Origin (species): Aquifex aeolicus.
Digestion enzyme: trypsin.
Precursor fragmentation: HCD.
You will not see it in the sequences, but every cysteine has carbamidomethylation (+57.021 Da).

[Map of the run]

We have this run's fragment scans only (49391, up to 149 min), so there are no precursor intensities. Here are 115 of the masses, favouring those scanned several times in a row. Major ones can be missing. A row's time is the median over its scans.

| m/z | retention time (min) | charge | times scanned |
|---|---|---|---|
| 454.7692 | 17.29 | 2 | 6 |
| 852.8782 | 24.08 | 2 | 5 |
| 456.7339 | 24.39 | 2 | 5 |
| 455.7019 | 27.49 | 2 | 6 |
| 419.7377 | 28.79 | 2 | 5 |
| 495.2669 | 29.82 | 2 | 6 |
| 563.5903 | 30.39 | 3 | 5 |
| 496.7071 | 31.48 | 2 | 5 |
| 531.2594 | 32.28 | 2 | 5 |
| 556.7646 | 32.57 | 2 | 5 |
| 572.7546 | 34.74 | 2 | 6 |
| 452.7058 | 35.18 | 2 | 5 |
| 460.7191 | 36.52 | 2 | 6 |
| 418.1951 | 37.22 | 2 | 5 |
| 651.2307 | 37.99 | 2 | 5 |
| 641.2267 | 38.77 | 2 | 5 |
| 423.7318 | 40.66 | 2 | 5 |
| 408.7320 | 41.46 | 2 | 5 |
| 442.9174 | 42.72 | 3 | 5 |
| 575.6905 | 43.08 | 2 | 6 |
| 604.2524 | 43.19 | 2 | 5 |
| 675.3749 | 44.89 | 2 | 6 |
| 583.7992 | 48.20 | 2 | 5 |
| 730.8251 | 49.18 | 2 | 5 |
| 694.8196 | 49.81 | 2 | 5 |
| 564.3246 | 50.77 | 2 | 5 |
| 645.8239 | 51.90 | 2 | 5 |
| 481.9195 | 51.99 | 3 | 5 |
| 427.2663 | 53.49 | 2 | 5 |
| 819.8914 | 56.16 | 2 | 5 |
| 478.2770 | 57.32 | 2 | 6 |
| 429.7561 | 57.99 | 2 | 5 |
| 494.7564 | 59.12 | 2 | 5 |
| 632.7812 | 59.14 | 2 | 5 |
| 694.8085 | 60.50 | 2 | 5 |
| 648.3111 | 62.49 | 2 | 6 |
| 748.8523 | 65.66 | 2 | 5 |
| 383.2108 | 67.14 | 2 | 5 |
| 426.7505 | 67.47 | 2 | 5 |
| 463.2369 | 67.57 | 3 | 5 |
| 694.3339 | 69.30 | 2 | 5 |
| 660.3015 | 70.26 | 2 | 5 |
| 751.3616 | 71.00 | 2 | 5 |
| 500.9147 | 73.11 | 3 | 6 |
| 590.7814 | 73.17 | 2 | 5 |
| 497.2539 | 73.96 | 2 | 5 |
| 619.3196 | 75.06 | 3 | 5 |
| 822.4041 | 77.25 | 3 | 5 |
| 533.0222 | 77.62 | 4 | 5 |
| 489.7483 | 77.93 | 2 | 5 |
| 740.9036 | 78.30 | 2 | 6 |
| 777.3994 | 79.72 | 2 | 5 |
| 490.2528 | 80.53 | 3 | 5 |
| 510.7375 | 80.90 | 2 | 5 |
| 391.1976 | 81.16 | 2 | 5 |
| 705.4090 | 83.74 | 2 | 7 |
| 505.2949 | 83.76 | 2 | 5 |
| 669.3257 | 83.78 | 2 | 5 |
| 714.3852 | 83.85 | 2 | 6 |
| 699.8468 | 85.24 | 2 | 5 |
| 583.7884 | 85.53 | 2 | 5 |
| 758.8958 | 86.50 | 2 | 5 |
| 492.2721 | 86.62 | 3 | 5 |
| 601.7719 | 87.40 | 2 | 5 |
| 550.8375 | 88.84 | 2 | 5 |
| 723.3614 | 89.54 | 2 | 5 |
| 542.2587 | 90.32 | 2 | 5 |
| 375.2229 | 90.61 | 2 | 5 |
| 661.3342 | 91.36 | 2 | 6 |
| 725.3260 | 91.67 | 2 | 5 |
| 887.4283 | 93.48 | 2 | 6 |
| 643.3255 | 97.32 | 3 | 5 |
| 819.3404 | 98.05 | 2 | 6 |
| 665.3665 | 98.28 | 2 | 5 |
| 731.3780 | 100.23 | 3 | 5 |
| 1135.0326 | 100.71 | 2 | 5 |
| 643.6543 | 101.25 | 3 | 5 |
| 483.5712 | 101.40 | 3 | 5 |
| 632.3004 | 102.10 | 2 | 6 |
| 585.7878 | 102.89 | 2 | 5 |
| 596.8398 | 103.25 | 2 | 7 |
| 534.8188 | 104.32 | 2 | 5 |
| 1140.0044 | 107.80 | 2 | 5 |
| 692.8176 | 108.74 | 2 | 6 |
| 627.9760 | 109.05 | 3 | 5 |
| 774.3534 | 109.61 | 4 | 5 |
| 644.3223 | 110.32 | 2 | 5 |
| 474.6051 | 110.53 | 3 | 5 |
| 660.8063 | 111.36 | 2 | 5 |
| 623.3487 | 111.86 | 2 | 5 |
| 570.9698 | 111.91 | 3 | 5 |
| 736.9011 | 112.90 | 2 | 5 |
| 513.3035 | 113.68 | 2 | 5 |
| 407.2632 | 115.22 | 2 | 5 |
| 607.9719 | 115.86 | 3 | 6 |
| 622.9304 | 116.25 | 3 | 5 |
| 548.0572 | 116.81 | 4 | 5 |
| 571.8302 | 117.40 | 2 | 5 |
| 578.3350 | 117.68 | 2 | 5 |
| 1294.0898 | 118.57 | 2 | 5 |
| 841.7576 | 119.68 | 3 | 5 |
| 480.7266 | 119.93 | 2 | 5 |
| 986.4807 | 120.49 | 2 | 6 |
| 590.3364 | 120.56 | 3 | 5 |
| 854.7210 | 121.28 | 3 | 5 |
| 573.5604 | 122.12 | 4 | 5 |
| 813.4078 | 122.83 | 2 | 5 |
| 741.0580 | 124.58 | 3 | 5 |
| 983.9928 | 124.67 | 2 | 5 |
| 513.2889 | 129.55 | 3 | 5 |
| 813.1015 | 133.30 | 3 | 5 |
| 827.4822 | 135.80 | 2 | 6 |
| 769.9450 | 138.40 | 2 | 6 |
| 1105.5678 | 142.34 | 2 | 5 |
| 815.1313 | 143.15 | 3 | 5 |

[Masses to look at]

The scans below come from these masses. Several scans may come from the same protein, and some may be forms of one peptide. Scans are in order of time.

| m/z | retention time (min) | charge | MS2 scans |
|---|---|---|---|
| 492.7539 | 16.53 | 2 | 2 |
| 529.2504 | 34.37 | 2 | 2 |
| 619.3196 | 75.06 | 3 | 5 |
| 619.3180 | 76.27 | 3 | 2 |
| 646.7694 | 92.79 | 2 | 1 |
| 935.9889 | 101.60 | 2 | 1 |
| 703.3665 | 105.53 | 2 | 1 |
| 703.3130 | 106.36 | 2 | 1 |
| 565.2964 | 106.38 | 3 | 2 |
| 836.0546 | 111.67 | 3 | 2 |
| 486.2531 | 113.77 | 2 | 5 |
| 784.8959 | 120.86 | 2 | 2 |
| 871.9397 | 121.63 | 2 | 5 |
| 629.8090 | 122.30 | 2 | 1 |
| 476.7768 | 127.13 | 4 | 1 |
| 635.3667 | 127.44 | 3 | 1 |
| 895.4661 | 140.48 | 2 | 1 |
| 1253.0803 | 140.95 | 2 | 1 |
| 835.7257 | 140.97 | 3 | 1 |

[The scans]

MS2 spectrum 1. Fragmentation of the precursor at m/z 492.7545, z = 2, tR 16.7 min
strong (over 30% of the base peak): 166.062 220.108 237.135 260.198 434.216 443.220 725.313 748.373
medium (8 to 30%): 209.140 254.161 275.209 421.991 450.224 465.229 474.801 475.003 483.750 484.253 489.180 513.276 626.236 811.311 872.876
Fragment matches: 260.198 (y2) | 748.373 (y6) | 443.220 (y7^2+) | 237.135 (b2) | 725.313 (b6) | 434.216 (y7-18^2+) | 209.140 (a2) | 483.750 (parent-18^2+) | 489.180 (int TEEE) | 484.253 (parent-18^2+ iso1)
Best hit: VHTEEEIK
How sure: probable
Source protein: Ribonucleoside-diphosphate reductase subunit alpha (nrdA, O66503)

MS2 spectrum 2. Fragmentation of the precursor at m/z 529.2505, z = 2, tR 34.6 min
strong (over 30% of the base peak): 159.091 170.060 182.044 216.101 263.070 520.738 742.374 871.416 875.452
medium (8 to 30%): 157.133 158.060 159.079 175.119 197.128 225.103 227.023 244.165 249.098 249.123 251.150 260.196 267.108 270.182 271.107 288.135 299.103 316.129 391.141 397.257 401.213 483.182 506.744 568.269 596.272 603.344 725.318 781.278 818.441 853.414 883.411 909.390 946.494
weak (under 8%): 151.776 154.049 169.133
Fragment matches: 260.196 (y2) | 397.257 (y3) | 742.374 (y6) | 871.416 (y7) | 316.129 (b2) | 853.414 (y7-18) | 288.135 (a2) | 520.738 (parent-17^2+) | 483.182 (int SEEH) | 159.091 (imm. W)
Best hit: WESEEHLK
How sure: probable
Source protein: Ribonucleoside-diphosphate reductase subunit alpha (nrdA, O66503)

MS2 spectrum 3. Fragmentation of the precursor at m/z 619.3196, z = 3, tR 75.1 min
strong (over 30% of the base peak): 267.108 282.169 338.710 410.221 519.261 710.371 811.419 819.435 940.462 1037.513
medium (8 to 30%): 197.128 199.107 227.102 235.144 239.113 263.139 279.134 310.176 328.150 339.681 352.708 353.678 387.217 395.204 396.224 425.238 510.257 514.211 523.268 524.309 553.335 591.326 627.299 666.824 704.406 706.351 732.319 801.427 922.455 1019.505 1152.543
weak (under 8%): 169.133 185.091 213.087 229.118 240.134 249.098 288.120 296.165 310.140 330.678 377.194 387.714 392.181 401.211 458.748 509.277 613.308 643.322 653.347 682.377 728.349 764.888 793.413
Fragment matches: 310.176 (y2) | 524.309 (y4) | 653.347 (y5) | 710.371 (y6) | 811.419 (y7) | 940.462 (y8) | 1037.513 (y9) | 519.261 (y9^2+) | 1152.543 (y10) | 267.108 (b2) | 395.204 (b3) | 591.326 (b5) | 296.165 (b5^2+) | 704.406 (b6) | 352.708 (b6^2+) | 819.435 (b7) | 410.221 (b7^2+) | 458.748 (b8^2+) | 523.268 (b9^2+) | 666.824 (b12^2+) | 793.413 (y7-18) | 922.455 (y8-18) | 1019.505 (y9-18) | 510.257 (y9-18^2+) | 249.098 (b2-18) | 377.194 (b3-18) | 801.427 (b7-18) | 764.888 (b14-18^2+) | 239.113 (a2) | 169.133 (int PV-28) | 185.091 (int DP-28) | 197.128 (int PV) | 199.107 (int PE-28) | 213.087 (int DP) | 227.102 (int PE) | 229.118 (int LD) | 288.120 (int ETG) | 310.140 (int PET-18) | 328.150 (int PET) | 425.238 (int PVLD) | 514.211 (int PETGE) | 627.299 (int PETGEI)
Best hit: HEKPVLDPETGEITYK
How sure: secure
Source protein: Ribonucleoside-diphosphate reductase subunit alpha (nrdA, O66503)

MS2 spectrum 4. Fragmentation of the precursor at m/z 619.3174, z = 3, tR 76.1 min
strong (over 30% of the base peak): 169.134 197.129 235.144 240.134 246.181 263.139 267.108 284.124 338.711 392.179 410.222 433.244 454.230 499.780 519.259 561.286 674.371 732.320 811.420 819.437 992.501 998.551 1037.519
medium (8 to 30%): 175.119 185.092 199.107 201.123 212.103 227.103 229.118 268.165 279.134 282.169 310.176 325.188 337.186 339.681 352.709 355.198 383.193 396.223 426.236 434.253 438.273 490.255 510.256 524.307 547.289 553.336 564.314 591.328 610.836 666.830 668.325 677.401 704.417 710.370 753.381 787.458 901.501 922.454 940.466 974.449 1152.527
The same precursor as scan 3. Shared peaks include that scan's y2, y4, y6, y7, y8, y9, y9^2+ and y10.
Fragment matches: 310.176 (y2) | 524.307 (y4) | 710.370 (y6) | 811.420 (y7) | 940.466 (y8) | 1037.519 (y9) | 519.259 (y9^2+) | 1152.527 (y10) | 267.108 (b2) | 591.328 (b5) | 704.417 (b6) | 352.709 (b6^2+) | 819.437 (b7) | 410.222 (b7^2+) | 666.830 (b12^2+) | 922.454 (y8-18) | 510.256 (y9-18^2+) | 337.186 (int EKP-18) | 355.198 (int EKP)
Best hit: HEKPVLDPETGEITYK
How sure: secure
Source protein: Ribonucleoside-diphosphate reductase subunit alpha (nrdA, O66503)

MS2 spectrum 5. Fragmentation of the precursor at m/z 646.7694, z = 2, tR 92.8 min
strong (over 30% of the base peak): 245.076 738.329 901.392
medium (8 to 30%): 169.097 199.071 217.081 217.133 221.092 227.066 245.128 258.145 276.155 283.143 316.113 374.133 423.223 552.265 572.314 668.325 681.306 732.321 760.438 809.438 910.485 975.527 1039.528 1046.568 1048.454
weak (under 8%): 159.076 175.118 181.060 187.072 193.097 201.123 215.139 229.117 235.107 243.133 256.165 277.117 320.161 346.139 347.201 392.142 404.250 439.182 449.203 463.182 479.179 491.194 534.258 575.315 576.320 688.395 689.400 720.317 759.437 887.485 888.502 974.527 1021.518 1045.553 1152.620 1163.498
Fragment matches: 276.155 (y2) | 423.223 (y3) | 552.265 (y4) | 681.306 (y5) | 738.329 (y6) | 901.392 (y7) | 1048.454 (y8) | 245.076 (b2) | 392.142 (b3) | 258.145 (y2-18) | 534.258 (y4-18) | 720.317 (y6-18) | 227.066 (b2-18) | 374.133 (b3-18) | 217.081 (a2) | 159.076 (int GE-28) | 187.072 (int GE) | 193.097 (int YG-28) | 221.092 (int YG) | 277.117 (int EF) | 316.113 (int GEE) | 463.182 (int GEEF) | 479.179 (int YGEE)
Best hit: EDFYGEEFEK
How sure: secure
Source protein: Ribonucleoside-diphosphate reductase subunit alpha (nrdA, O66503)

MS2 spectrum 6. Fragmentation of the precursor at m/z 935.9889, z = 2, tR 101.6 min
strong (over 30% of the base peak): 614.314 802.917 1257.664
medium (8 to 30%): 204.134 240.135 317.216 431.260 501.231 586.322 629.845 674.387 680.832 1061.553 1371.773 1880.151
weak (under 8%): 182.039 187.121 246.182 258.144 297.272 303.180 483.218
Fragment matches: 204.134 (y2) | 317.216 (y3) | 431.260 (y4) | 674.387 (y7) | 1061.553 (y10) | 1257.664 (y12) | 258.144 (b2) | 501.231 (b5) | 614.314 (b6) | 240.135 (b2-18) | 483.218 (b5-18) | 586.322 (a6)
Best hit: KEAGDLPVCNLGSVNLGK
How sure: probable
Source protein: Ribonucleoside-diphosphate reductase subunit alpha (nrdA, O66503)

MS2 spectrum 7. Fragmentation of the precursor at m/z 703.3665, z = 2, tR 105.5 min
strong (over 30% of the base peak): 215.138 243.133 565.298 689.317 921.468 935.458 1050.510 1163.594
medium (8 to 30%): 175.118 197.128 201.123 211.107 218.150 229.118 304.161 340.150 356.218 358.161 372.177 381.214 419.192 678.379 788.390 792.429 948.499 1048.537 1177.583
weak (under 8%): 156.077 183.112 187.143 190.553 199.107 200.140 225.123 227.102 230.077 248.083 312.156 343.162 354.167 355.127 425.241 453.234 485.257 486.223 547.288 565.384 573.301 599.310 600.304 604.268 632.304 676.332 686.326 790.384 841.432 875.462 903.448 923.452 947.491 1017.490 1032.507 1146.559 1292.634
Fragment matches: 218.150 (y2) | 381.214 (y3) | 565.298 (y5) | 678.379 (y6) | 792.429 (y7) | 921.468 (y8) | 1050.510 (y9) | 1163.594 (y10) | 1292.634 (y11) | 243.133 (b2) | 356.218 (b3) | 485.257 (b4) | 841.432 (b7) | 200.140 (y2-18) | 201.123 (y2-17) | 547.288 (y5-18) | 903.448 (y8-18) | 1032.507 (y9-18) | 1146.559 (y10-17) | 573.301 (y10-18^2+) | 225.123 (b2-18) | 215.138 (a2) | 354.167 (int ELE-18) | 372.177 (int ELE) | 419.192 (int PSYA) | 486.223 (int LEEN)
Best hit: LELEENLPSYAK
How sure: secure
Source protein: Ribonucleoside-diphosphate reductase subunit alpha (nrdA, O66503)

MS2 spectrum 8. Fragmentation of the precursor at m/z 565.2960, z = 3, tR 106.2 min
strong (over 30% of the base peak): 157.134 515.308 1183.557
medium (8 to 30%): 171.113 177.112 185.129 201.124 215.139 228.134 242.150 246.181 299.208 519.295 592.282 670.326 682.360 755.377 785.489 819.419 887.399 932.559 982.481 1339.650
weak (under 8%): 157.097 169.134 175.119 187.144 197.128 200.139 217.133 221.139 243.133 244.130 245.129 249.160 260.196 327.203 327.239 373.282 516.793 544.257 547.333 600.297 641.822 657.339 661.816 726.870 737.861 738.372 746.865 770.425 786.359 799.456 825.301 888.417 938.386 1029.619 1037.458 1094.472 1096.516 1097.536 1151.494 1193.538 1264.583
Fragment matches: 246.181 (y2) | 519.295 (y4) | 682.360 (y5) | 819.419 (y6) | 982.481 (y7) | 1096.516 (y8) | 1183.557 (y9) | 592.282 (y9^2+) | 641.822 (y10^2+) | 1339.650 (y11) | 670.326 (y11^2+) | 726.870 (y12^2+) | 755.377 (y13^2+) | 185.129 (b2) | 242.150 (b3) | 661.816 (y11-17^2+) | 746.865 (y13-17^2+) | 157.134 (a2) | 157.097 (int GV) | 171.113 (int IG) | 228.134 (int GIG) | 244.130 (int GVS) | 327.203 (int GIGV)
Best hit: AIGIGVSNYHYCLVK
How sure: secure
Source protein: Ribonucleoside-diphosphate reductase subunit alpha (nrdA, O66503)

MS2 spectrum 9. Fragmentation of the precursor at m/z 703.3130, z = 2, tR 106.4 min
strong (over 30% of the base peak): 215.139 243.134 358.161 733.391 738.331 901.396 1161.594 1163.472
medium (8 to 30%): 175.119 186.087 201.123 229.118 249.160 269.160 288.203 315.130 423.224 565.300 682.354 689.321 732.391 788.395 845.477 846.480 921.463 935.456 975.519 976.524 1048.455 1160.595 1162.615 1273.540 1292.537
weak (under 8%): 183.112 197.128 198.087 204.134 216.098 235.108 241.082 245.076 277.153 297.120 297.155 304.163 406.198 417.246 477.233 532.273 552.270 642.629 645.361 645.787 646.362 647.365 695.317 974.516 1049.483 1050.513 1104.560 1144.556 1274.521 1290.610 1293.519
Against scan 5, the neutral mass is about 113.09 Da heavier. The peaks in common include scan 5's y3, y4, y6, y7 and y8. Moved by the same mass: scan 5's b2 to 358.161 (b3 here).
Fragment matches: 423.224 (y3) | 552.270 (y4) | 738.331 (y6) | 901.396 (y7) | 1048.455 (y8) | 1292.537 (y10) | 243.134 (b2) | 358.161 (b3) | 406.198 (y3-17) | 1274.521 (y10-18) | 215.139 (a2)
Best hit: LEDFYGEEFEK
How sure: secure
Source protein: Ribonucleoside-diphosphate reductase subunit alpha (nrdA, O66503)

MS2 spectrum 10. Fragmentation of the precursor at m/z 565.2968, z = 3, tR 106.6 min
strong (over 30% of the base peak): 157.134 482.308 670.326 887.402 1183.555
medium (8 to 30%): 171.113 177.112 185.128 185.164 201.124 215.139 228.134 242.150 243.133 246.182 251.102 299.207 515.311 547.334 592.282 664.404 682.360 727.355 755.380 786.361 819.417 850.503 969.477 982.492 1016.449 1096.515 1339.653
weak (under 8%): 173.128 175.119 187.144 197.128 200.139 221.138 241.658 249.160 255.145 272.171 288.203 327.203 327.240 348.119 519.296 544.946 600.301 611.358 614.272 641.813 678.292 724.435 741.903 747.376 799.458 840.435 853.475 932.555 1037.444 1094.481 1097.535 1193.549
The same precursor as scan 8 and at about the same time. Recurring here: scan 8's y6, y8, y9, y9^2+, y10^2+, y11, y11^2+ and y13^2+.
Fragment matches: 246.182 (y2) | 519.296 (y4) | 682.360 (y5) | 819.417 (y6) | 1096.515 (y8) | 1183.555 (y9) | 592.282 (y9^2+) | 641.813 (y10^2+) | 1339.653 (y11) | 670.326 (y11^2+) | 755.380 (y13^2+) | 185.128 (b2) | 242.150 (b3) | 157.134 (a2) | 171.113 (int IG) | 228.134 (int GIG) | 327.203 (int GIGV)
Best hit: AIGIGVSNYHYCLVK
How sure: secure
Source protein: Ribonucleoside-diphosphate reductase subunit alpha (nrdA, O66503)
Likely co-fragmented peptide: GQYGHAIIEIEPLPR [z=3] - 175.119 (y1) | 272.171 (y2) | 482.308 (y4) | 614.272 (b6) | 724.435 (y6) | 727.355 (b7) | 840.435 (b8) | 853.475 (y7) | 969.477 (b9)

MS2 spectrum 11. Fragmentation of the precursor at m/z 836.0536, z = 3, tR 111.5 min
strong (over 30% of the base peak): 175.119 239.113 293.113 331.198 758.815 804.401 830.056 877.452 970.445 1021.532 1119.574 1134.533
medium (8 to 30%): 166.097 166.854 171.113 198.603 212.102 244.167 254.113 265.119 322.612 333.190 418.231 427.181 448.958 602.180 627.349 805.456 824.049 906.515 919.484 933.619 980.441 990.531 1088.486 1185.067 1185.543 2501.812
Fragment matches: 331.198 (y3) | 418.231 (y4) | 877.452 (y8) | 990.531 (y9) | 1119.574 (y10) | 1134.533 (y20^2+) | 1185.067 (y21^2+) | 239.113 (b2) | 427.181 (b4) | 758.815 (b13^2+) | 1088.486 (b19^2+) | 970.445 (b17-18^2+) | 830.056 (parent-18^3+)
Best hit: HTGMVYSSNLCHEIVQTMSPSK
How sure: probable
Source protein: Ribonucleoside-diphosphate reductase subunit alpha (nrdA, O66503)

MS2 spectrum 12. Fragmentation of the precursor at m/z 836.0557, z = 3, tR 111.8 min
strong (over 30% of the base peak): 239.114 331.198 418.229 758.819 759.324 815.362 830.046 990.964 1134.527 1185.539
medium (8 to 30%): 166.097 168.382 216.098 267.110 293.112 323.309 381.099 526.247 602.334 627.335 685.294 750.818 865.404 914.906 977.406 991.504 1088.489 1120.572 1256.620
Same precursor as scan 11 and at about the same time. Shared peaks include that scan's b2, b13^2+, b19^2+, y3, y4 and y20^2+.
Fragment matches: 331.198 (y3) | 418.229 (y4) | 1256.620 (y11) | 990.964 (y17^2+) | 1134.527 (y20^2+) | 239.114 (b2) | 526.247 (b5) | 977.406 (b9) | 758.819 (b13^2+) | 815.362 (b14^2+) | 1088.489 (b19^2+) | 685.294 (b12-18^2+) | 830.046 (parent-18^3+) | 267.110 (int HE) | 759.324 (b13^2+ iso1)
Best hit: HTGMVYSSNLCHEIVQTMSPSK
How sure: probable
Source protein: Ribonucleoside-diphosphate reductase subunit alpha (nrdA, O66503)

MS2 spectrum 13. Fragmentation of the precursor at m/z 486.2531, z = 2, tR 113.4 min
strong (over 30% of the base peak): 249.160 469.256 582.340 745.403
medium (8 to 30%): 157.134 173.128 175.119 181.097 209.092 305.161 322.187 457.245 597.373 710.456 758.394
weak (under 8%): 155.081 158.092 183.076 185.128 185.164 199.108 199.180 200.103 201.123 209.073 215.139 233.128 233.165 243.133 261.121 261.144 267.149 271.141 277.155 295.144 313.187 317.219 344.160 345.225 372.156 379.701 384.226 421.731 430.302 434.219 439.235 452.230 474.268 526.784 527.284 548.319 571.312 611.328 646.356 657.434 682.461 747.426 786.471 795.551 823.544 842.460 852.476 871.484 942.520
Fragment matches: 175.119 (y1) | 322.187 (y2) | 469.256 (y3) | 582.340 (y4) | 745.403 (y5) | 842.460 (y6) | 421.731 (y6^2+) | 158.092 (y1-17) | 305.161 (y2-17) | 452.230 (y3-17) | 209.092 (b2-18) | 372.156 (b3-18) | 199.108 (a2) | 233.128 (int PY-28) | 249.160 (int YI-28) | 261.121 (int PY) | 267.149 (int FF-28) | 277.155 (int YI) | 295.144 (int FF)
Best hit: EPYIFFR
How sure: secure
Source protein: Ribonucleoside-diphosphate reductase subunit alpha (nrdA, O66503)

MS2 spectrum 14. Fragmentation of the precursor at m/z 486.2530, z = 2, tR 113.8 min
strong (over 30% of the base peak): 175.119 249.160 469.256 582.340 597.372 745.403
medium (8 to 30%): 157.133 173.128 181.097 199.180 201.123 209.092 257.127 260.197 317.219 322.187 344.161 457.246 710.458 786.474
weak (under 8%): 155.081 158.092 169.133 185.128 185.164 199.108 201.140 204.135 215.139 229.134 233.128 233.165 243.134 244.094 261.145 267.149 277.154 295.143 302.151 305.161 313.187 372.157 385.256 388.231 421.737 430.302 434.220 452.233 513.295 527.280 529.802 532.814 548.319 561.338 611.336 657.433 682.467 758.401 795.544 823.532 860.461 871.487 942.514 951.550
The same precursor as scan 13 and at about the same time. Shared peaks include that scan's y1, y2, y3, y4 and y5.
Fragment matches: 175.119 (y1) | 322.187 (y2) | 469.256 (y3) | 582.340 (y4) | 745.403 (y5) | 158.092 (y1-17) | 305.161 (y2-17) | 452.233 (y3-17) | 209.092 (b2-18) | 372.157 (b3-18) | 199.108 (a2) | 249.160 (int YI-28) | 267.149 (int FF-28) | 277.154 (int YI) | 295.143 (int FF)
Best hit: EPYIFFR
How sure: secure
Source protein: Ribonucleoside-diphosphate reductase subunit alpha (nrdA, O66503)

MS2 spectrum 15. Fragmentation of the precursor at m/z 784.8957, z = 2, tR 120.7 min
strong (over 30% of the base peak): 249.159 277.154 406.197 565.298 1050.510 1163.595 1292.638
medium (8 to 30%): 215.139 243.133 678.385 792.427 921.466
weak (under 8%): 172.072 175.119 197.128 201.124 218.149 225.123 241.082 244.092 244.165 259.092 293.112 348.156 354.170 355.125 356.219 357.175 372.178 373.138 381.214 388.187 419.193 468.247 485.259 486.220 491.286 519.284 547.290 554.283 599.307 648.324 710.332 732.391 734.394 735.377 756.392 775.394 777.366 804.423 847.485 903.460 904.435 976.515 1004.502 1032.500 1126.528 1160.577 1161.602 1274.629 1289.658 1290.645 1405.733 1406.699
Against scan 7, this peptide measures about 163.06 Da heavier. Shared peaks include that scan's y3, y5, y6, y7, y8, y9, y10 and y11. Moved by the same mass: that scan's b2 to 406.197 (b3 here), b3 to 519.284 (b4 here), b4 to 648.324 (b5 here), b7 to 1004.502 (b8 here).
Fragment matches: 218.149 (y2) | 381.214 (y3) | 468.247 (y4) | 565.298 (y5) | 678.385 (y6) | 792.427 (y7) | 921.466 (y8) | 1050.510 (y9) | 1163.595 (y10) | 1292.638 (y11) | 1405.733 (y12) | 277.154 (b2) | 406.197 (b3) | 519.284 (b4) | 648.324 (b5) | 777.366 (b6) | 1004.502 (b8) | 201.124 (y2-17) | 547.290 (y5-18) | 775.394 (y7-17) | 903.460 (y8-18) | 904.435 (y8-17) | 1032.500 (y9-18) | 1274.629 (y11-18) | 388.187 (b3-18) | 249.159 (a2) | 491.286 (a4) | 215.139 (int LE-28) | 225.123 (int LE-18) | 241.082 (int EE-18) | 243.133 (int LE) | 244.092 (int EN) | 259.092 (int EE) | 348.156 (int PSY) | 355.125 (int EEN-18) | 356.219 (int LEL) | 357.175 (int ENL) | 372.178 (int ELE) | 373.138 (int EEN) | 419.193 (int PSYA) | 485.259 (int LELE) | 486.220 (int LEEN)
Best hit: YLELEENLPSYAK
How sure: secure
Source protein: Ribonucleoside-diphosphate reductase subunit alpha (nrdA, O66503)

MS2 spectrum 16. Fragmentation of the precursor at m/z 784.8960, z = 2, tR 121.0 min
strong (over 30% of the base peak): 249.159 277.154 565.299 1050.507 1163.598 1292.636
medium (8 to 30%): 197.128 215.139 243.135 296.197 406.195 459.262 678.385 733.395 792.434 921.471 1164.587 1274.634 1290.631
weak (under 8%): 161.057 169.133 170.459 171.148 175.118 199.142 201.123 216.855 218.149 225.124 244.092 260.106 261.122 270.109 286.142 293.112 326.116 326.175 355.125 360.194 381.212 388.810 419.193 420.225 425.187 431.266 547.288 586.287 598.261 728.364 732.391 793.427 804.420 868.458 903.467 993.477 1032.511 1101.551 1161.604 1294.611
Same precursor as scan 15 and at about the same time. Recurring here: scan 15's y3, y5, y6, y7, y8, y9, y10 and y11.
Fragment matches: 218.149 (y2) | 381.212 (y3) | 565.299 (y5) | 678.385 (y6) | 792.434 (y7) | 921.471 (y8) | 1050.507 (y9) | 1163.598 (y10) | 1292.636 (y11) | 277.154 (b2) | 406.195 (b3) | 1101.551 (b9) | 201.123 (y2-17) | 547.288 (y5-18) | 903.467 (y8-18) | 1032.511 (y9-18) | 1274.634 (y11-18) | 249.159 (a2) | 215.139 (int LE-28) | 225.124 (int LE-18) | 243.135 (int LE) | 244.092 (int EN) | 419.193 (int PSYA)
Best hit: YLELEENLPSYAK
How sure: secure
Source protein: Ribonucleoside-diphosphate reductase subunit alpha (nrdA, O66503)

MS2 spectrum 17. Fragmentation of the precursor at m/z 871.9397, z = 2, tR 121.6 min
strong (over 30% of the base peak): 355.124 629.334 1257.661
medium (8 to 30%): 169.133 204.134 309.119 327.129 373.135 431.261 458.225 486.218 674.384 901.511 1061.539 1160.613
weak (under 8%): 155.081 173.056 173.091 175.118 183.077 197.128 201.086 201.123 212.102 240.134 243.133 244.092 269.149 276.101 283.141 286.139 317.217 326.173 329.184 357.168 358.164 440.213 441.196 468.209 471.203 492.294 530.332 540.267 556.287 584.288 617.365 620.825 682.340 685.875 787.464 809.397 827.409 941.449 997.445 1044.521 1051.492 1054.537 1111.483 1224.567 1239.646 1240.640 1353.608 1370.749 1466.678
Compared with scan 6, the neutral mass is about 128.10 Da lighter. Shared peaks include scan 6's y2, y3, y4, y7, y10 and y12. Shifted by that mass: that scan's b5 to 373.135 (b4 here), b6 to 486.218 (b5 here).
Fragment matches: 204.134 (y2) | 317.217 (y3) | 431.261 (y4) | 530.332 (y5) | 617.365 (y6) | 674.384 (y7) | 787.464 (y8) | 901.511 (y9) | 1061.539 (y10) | 1160.613 (y11) | 1257.661 (y12) | 629.334 (y12^2+) | 1370.749 (y13) | 685.875 (y13^2+) | 201.086 (b2) | 373.135 (b4) | 486.218 (b5) | 682.340 (b7) | 1044.521 (y10-17) | 1239.646 (y12-18) | 1240.640 (y12-17) | 620.825 (y12-17^2+) | 183.077 (b2-18) | 355.124 (b4-18) | 468.209 (b5-18) | 1051.492 (b10-18) | 173.091 (a2) | 458.225 (a5) | 169.133 (int PV-28) | 173.056 (int GD) | 197.128 (int PV) | 244.092 (int AGD) | 286.139 (int GDL) | 326.173 (int DLP) | 471.203 (int PVCN) | 584.288 (int PVCNL)
Best hit: EAGDLPVCNLGSVNLGK
How sure: secure
Source protein: Ribonucleoside-diphosphate reductase subunit alpha (nrdA, O66503)

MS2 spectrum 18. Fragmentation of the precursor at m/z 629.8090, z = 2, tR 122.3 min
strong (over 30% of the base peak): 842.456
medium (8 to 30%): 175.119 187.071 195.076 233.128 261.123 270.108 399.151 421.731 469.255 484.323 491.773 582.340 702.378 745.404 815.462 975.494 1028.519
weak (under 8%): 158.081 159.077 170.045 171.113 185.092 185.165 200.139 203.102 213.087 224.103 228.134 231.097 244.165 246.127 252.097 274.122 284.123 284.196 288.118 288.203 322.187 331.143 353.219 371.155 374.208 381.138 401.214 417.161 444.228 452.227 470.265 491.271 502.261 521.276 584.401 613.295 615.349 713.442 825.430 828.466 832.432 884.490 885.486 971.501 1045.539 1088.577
Relative to scan 13, the neutral mass is about 287.11 Da heavier. Shared peaks include that scan's y1, y2, y3, y4, y5, y6 and y6^2+.
Fragment matches: 175.119 (y1) | 322.187 (y2) | 469.255 (y3) | 582.340 (y4) | 745.404 (y5) | 842.456 (y6) | 421.731 (y6^2+) | 971.501 (y7) | 1028.519 (y8) | 231.097 (b2) | 288.118 (b3) | 417.161 (b4) | 452.227 (y3-17) | 825.430 (y6-17) | 213.087 (b2-18) | 270.108 (b3-18) | 399.151 (b4-18) | 203.102 (a2) | 159.077 (int TG) | 187.071 (int GE) | 233.128 (int PY-28) | 261.123 (int PY) | 284.123 (int GEP) | 374.208 (int PYI) | 521.276 (int PYIF)
Best hit: ETGEPYIFFR
How sure: secure
Source protein: Ribonucleoside-diphosphate reductase subunit alpha (nrdA, O66503)

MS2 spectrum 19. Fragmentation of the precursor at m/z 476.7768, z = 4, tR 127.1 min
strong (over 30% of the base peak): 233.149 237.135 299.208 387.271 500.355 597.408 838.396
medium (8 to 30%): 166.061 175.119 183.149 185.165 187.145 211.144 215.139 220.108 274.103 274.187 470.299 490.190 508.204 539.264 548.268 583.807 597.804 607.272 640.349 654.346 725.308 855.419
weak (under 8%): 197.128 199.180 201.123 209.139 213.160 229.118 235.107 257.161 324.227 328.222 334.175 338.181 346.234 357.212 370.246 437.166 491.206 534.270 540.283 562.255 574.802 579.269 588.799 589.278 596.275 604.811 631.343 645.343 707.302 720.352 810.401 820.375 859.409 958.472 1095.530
Fragment matches: 175.119 (y1) | 274.187 (y2) | 387.271 (y3) | 500.355 (y4) | 597.408 (y5) | 299.208 (y5^2+) | 237.135 (b2) | 338.181 (b3) | 725.308 (b6) | 838.396 (b7) | 1095.530 (b9) | 548.268 (b9^2+) | 597.804 (b10^2+) | 654.346 (b11^2+) | 257.161 (y2-17) | 370.246 (y3-17) | 707.302 (b6-18) | 539.264 (b9-18^2+) | 588.799 (b10-18^2+) | 645.343 (b11-18^2+) | 209.139 (a2) | 810.401 (a7) | 183.149 (int LP-28) | 185.165 (int VL-28) | 201.123 (int EV-28) | 211.144 (int LP) | 213.160 (int VL) | 229.118 (int EV) | 324.227 (int LPL) | 357.212 (int KEV) | 470.299 (int IKEV)
Best hit: VHTEEEIKEVLPLLVR
How sure: secure
Source protein: Ribonucleoside-diphosphate reductase subunit alpha (nrdA, O66503)

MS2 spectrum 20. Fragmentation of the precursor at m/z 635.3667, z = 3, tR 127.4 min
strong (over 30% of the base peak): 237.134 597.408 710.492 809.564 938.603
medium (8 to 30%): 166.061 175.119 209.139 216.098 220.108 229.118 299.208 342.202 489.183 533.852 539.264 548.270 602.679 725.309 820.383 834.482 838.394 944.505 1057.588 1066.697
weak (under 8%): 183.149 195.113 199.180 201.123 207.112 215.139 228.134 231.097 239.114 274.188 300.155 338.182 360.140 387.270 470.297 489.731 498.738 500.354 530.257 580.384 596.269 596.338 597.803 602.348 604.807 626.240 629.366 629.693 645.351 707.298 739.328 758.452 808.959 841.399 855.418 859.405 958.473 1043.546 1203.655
Same neutral mass as scan 19, at another charge and at about the same time. The peaks in common include that scan's b9^2+, b10^2+, y1, y2, y3, y4, y5 and y5^2+.
Fragment matches: 175.119 (y1) | 274.188 (y2) | 387.270 (y3) | 500.354 (y4) | 597.408 (y5) | 299.208 (y5^2+) | 710.492 (y6) | 809.564 (y7) | 938.603 (y8) | 1066.697 (y9) | 533.852 (y9^2+) | 834.482 (y14^2+) | 237.134 (b2) | 338.182 (b3) | 596.269 (b5) | 725.309 (b6) | 838.394 (b7) | 548.270 (b9^2+) | 597.803 (b10^2+) | 580.384 (y5-17) | 707.298 (b6-18) | 820.383 (b7-18) | 539.264 (b9-18^2+) | 209.139 (a2) | 629.366 (parent-18^3+) | 629.693 (parent-17^3+) | 201.123 (int EV-28) | 229.118 (int EV) | 231.097 (int TE) | 239.114 (int HT) | 342.202 (int EVL) | 360.140 (int TEE) | 470.297 (int IKEV) | 489.183 (int TEEE)
Best hit: VHTEEEIKEVLPLLVR
How sure: secure
Source protein: Ribonucleoside-diphosphate reductase subunit alpha (nrdA, O66503)

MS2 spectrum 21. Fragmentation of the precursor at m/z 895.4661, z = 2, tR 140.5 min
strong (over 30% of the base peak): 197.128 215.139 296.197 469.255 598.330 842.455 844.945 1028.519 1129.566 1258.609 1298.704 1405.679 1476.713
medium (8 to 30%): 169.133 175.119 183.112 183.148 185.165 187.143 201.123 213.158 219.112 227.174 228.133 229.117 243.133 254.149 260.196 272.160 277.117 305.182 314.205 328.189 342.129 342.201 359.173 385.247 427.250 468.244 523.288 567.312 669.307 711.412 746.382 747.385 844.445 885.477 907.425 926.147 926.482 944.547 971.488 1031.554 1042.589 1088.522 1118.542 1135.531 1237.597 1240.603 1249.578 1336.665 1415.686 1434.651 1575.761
Relative to scan 18, this peptide measures about 531.31 Da heavier. Shared peaks include scan 18's y1, y3, y6, y7 and y8.
Fragment matches: 175.119 (y1) | 469.255 (y3) | 842.455 (y6) | 971.488 (y7) | 1028.519 (y8) | 1129.566 (y9) | 1258.609 (y10) | 1405.679 (y11) | 1476.713 (y12) | 215.139 (b2) | 314.205 (b3) | 385.247 (b4) | 1240.603 (y10-18) | 197.128 (b2-18) | 296.197 (b3-18) | 187.143 (a2) | 183.112 (int TV-18) | 201.123 (int TV) | 219.112 (int AF) | 254.149 (int TVA-18) | 272.160 (int TVA) | 277.117 (int FE)
Best hit: LTVAFETGEPYIFFR
How sure: probable
Source protein: Ribonucleoside-diphosphate reductase subunit alpha (nrdA, O66503)

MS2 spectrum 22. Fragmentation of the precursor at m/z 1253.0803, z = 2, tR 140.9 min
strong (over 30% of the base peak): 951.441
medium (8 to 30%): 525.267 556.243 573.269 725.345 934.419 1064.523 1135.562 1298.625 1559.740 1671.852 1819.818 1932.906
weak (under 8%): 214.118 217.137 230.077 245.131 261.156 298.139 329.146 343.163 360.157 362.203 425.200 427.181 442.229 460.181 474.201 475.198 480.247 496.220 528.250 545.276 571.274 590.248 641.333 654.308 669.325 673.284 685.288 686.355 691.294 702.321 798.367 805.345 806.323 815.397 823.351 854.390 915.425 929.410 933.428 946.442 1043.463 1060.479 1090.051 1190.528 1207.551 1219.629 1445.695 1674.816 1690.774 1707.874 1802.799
Fragment matches: 261.156 (y2) | 362.203 (y3) | 525.267 (y4) | 654.308 (y5) | 725.345 (y6) | 854.390 (y7) | 951.441 (y8) | 1064.523 (y9) | 1135.562 (y10) | 1298.625 (y11) | 1445.695 (y12) | 1559.740 (y13) | 1690.774 (y14) | 1819.818 (y15) | 1932.906 (y16) | 245.131 (b2) | 360.157 (b3) | 474.201 (b4) | 573.269 (b5) | 686.355 (b6) | 815.397 (b7) | 946.442 (b8) | 1060.479 (b9) | 1207.551 (b10) | 933.428 (y8-18) | 934.419 (y8-17) | 1802.799 (y15-17) | 556.243 (b5-17) | 669.325 (b6-17) | 798.367 (b7-17) | 929.410 (b8-17) | 1190.528 (b10-17) | 217.137 (a2) | 545.276 (a5) | 214.118 (int NV) | 230.077 (int DN) | 298.139 (int PEA) | 329.146 (int DNV) | 343.163 (int LDN) | 427.181 (int PEAE) | 442.229 (int LDNV) | 496.220 (int NFYA) | 590.248 (int PEAEY) | 691.294 (int PEAEYT)
Best hit: MLDNVIEMNFYAIPEAEYTNK
How sure: probable
Source protein: Ribonucleoside-diphosphate reductase subunit alpha (nrdA, O66503)

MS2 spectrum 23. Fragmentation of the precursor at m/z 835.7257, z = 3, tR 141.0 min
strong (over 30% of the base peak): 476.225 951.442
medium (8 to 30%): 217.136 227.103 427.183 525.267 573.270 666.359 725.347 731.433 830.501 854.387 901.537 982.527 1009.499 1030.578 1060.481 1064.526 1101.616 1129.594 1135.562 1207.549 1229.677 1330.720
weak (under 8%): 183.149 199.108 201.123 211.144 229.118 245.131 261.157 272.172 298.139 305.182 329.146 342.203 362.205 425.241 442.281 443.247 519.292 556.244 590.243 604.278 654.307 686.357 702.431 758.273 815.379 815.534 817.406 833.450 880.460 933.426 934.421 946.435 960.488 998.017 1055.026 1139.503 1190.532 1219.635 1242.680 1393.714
The same neutral mass as scan 22, at another charge and at about the same time. Shared peaks include scan 22's y3, y4, y5, y6, y7, y8, y9 and y10.
Fragment matches: 261.157 (y2) | 362.205 (y3) | 525.267 (y4) | 654.307 (y5) | 725.347 (y6) | 854.387 (y7) | 951.442 (y8) | 476.225 (y8^2+) | 1064.526 (y9) | 1135.562 (y10) | 245.131 (b2) | 573.270 (b5) | 686.357 (b6) | 946.435 (b8) | 1060.481 (b9) | 1207.549 (b10) | 933.426 (y8-18) | 934.421 (y8-17) | 556.244 (b5-17) | 1190.532 (b10-17) | 217.136 (a2) | 183.149 (int IP-28) | 199.108 (int PE-28) | 201.123 (int LD-28) | 211.144 (int IP) | 227.103 (int PE) | 229.118 (int LD) | 298.139 (int PEA) | 329.146 (int DNV) | 342.203 (int VIE) | 427.183 (int PEAE) | 590.243 (int PEAEY)
Best hit: MLDNVIEMNFYAIPEAEYTNK
How sure: secure
Source protein: Ribonucleoside-diphosphate reductase subunit alpha (nrdA, O66503)

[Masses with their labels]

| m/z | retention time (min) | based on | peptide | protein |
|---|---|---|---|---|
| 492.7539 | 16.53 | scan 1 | VHTEEEIK | nrdA |
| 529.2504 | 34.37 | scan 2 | WESEEHLK | nrdA |
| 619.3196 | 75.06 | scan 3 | HEKPVLDPETGEITYK | nrdA |
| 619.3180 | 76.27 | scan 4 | HEKPVLDPETGEITYK | nrdA |
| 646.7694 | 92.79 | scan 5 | EDFYGEEFEK | nrdA |
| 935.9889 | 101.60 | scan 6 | KEAGDLPVCNLGSVNLGK | nrdA |
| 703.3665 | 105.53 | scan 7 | LELEENLPSYAK | nrdA |
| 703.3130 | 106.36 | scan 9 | LEDFYGEEFEK | nrdA |
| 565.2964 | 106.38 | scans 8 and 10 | AIGIGVSNYHYCLVK | nrdA |
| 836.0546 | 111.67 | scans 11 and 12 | HTGMVYSSNLCHEIVQTMSPSK | nrdA |
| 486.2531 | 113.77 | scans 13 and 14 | EPYIFFR | nrdA |
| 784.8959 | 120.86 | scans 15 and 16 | YLELEENLPSYAK | nrdA |
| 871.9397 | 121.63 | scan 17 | EAGDLPVCNLGSVNLGK | nrdA |
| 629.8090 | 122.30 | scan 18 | ETGEPYIFFR | nrdA |
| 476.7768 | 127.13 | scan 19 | VHTEEEIKEVLPLLVR | nrdA |
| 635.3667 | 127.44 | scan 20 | VHTEEEIKEVLPLLVR | nrdA |
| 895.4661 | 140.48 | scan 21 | LTVAFETGEPYIFFR | nrdA |
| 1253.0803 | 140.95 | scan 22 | MLDNVIEMNFYAIPEAEYTNK | nrdA |
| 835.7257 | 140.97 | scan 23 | MLDNVIEMNFYAIPEAEYTNK | nrdA |

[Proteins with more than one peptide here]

- Scans 1, 2, 3, 4, 5, 6, 7, 8, 9, 10, 11, 12, 13, 14, 15, 16, 17, 18, 19, 20, 21, 22 and 23: 16 peptides of Ribonucleoside-diphosphate reductase subunit alpha (nrdA, O66503). These scans cover residues 413-423, 425-437, 450-464, 475-567, 571-585 and 590-597 of its 801 residues.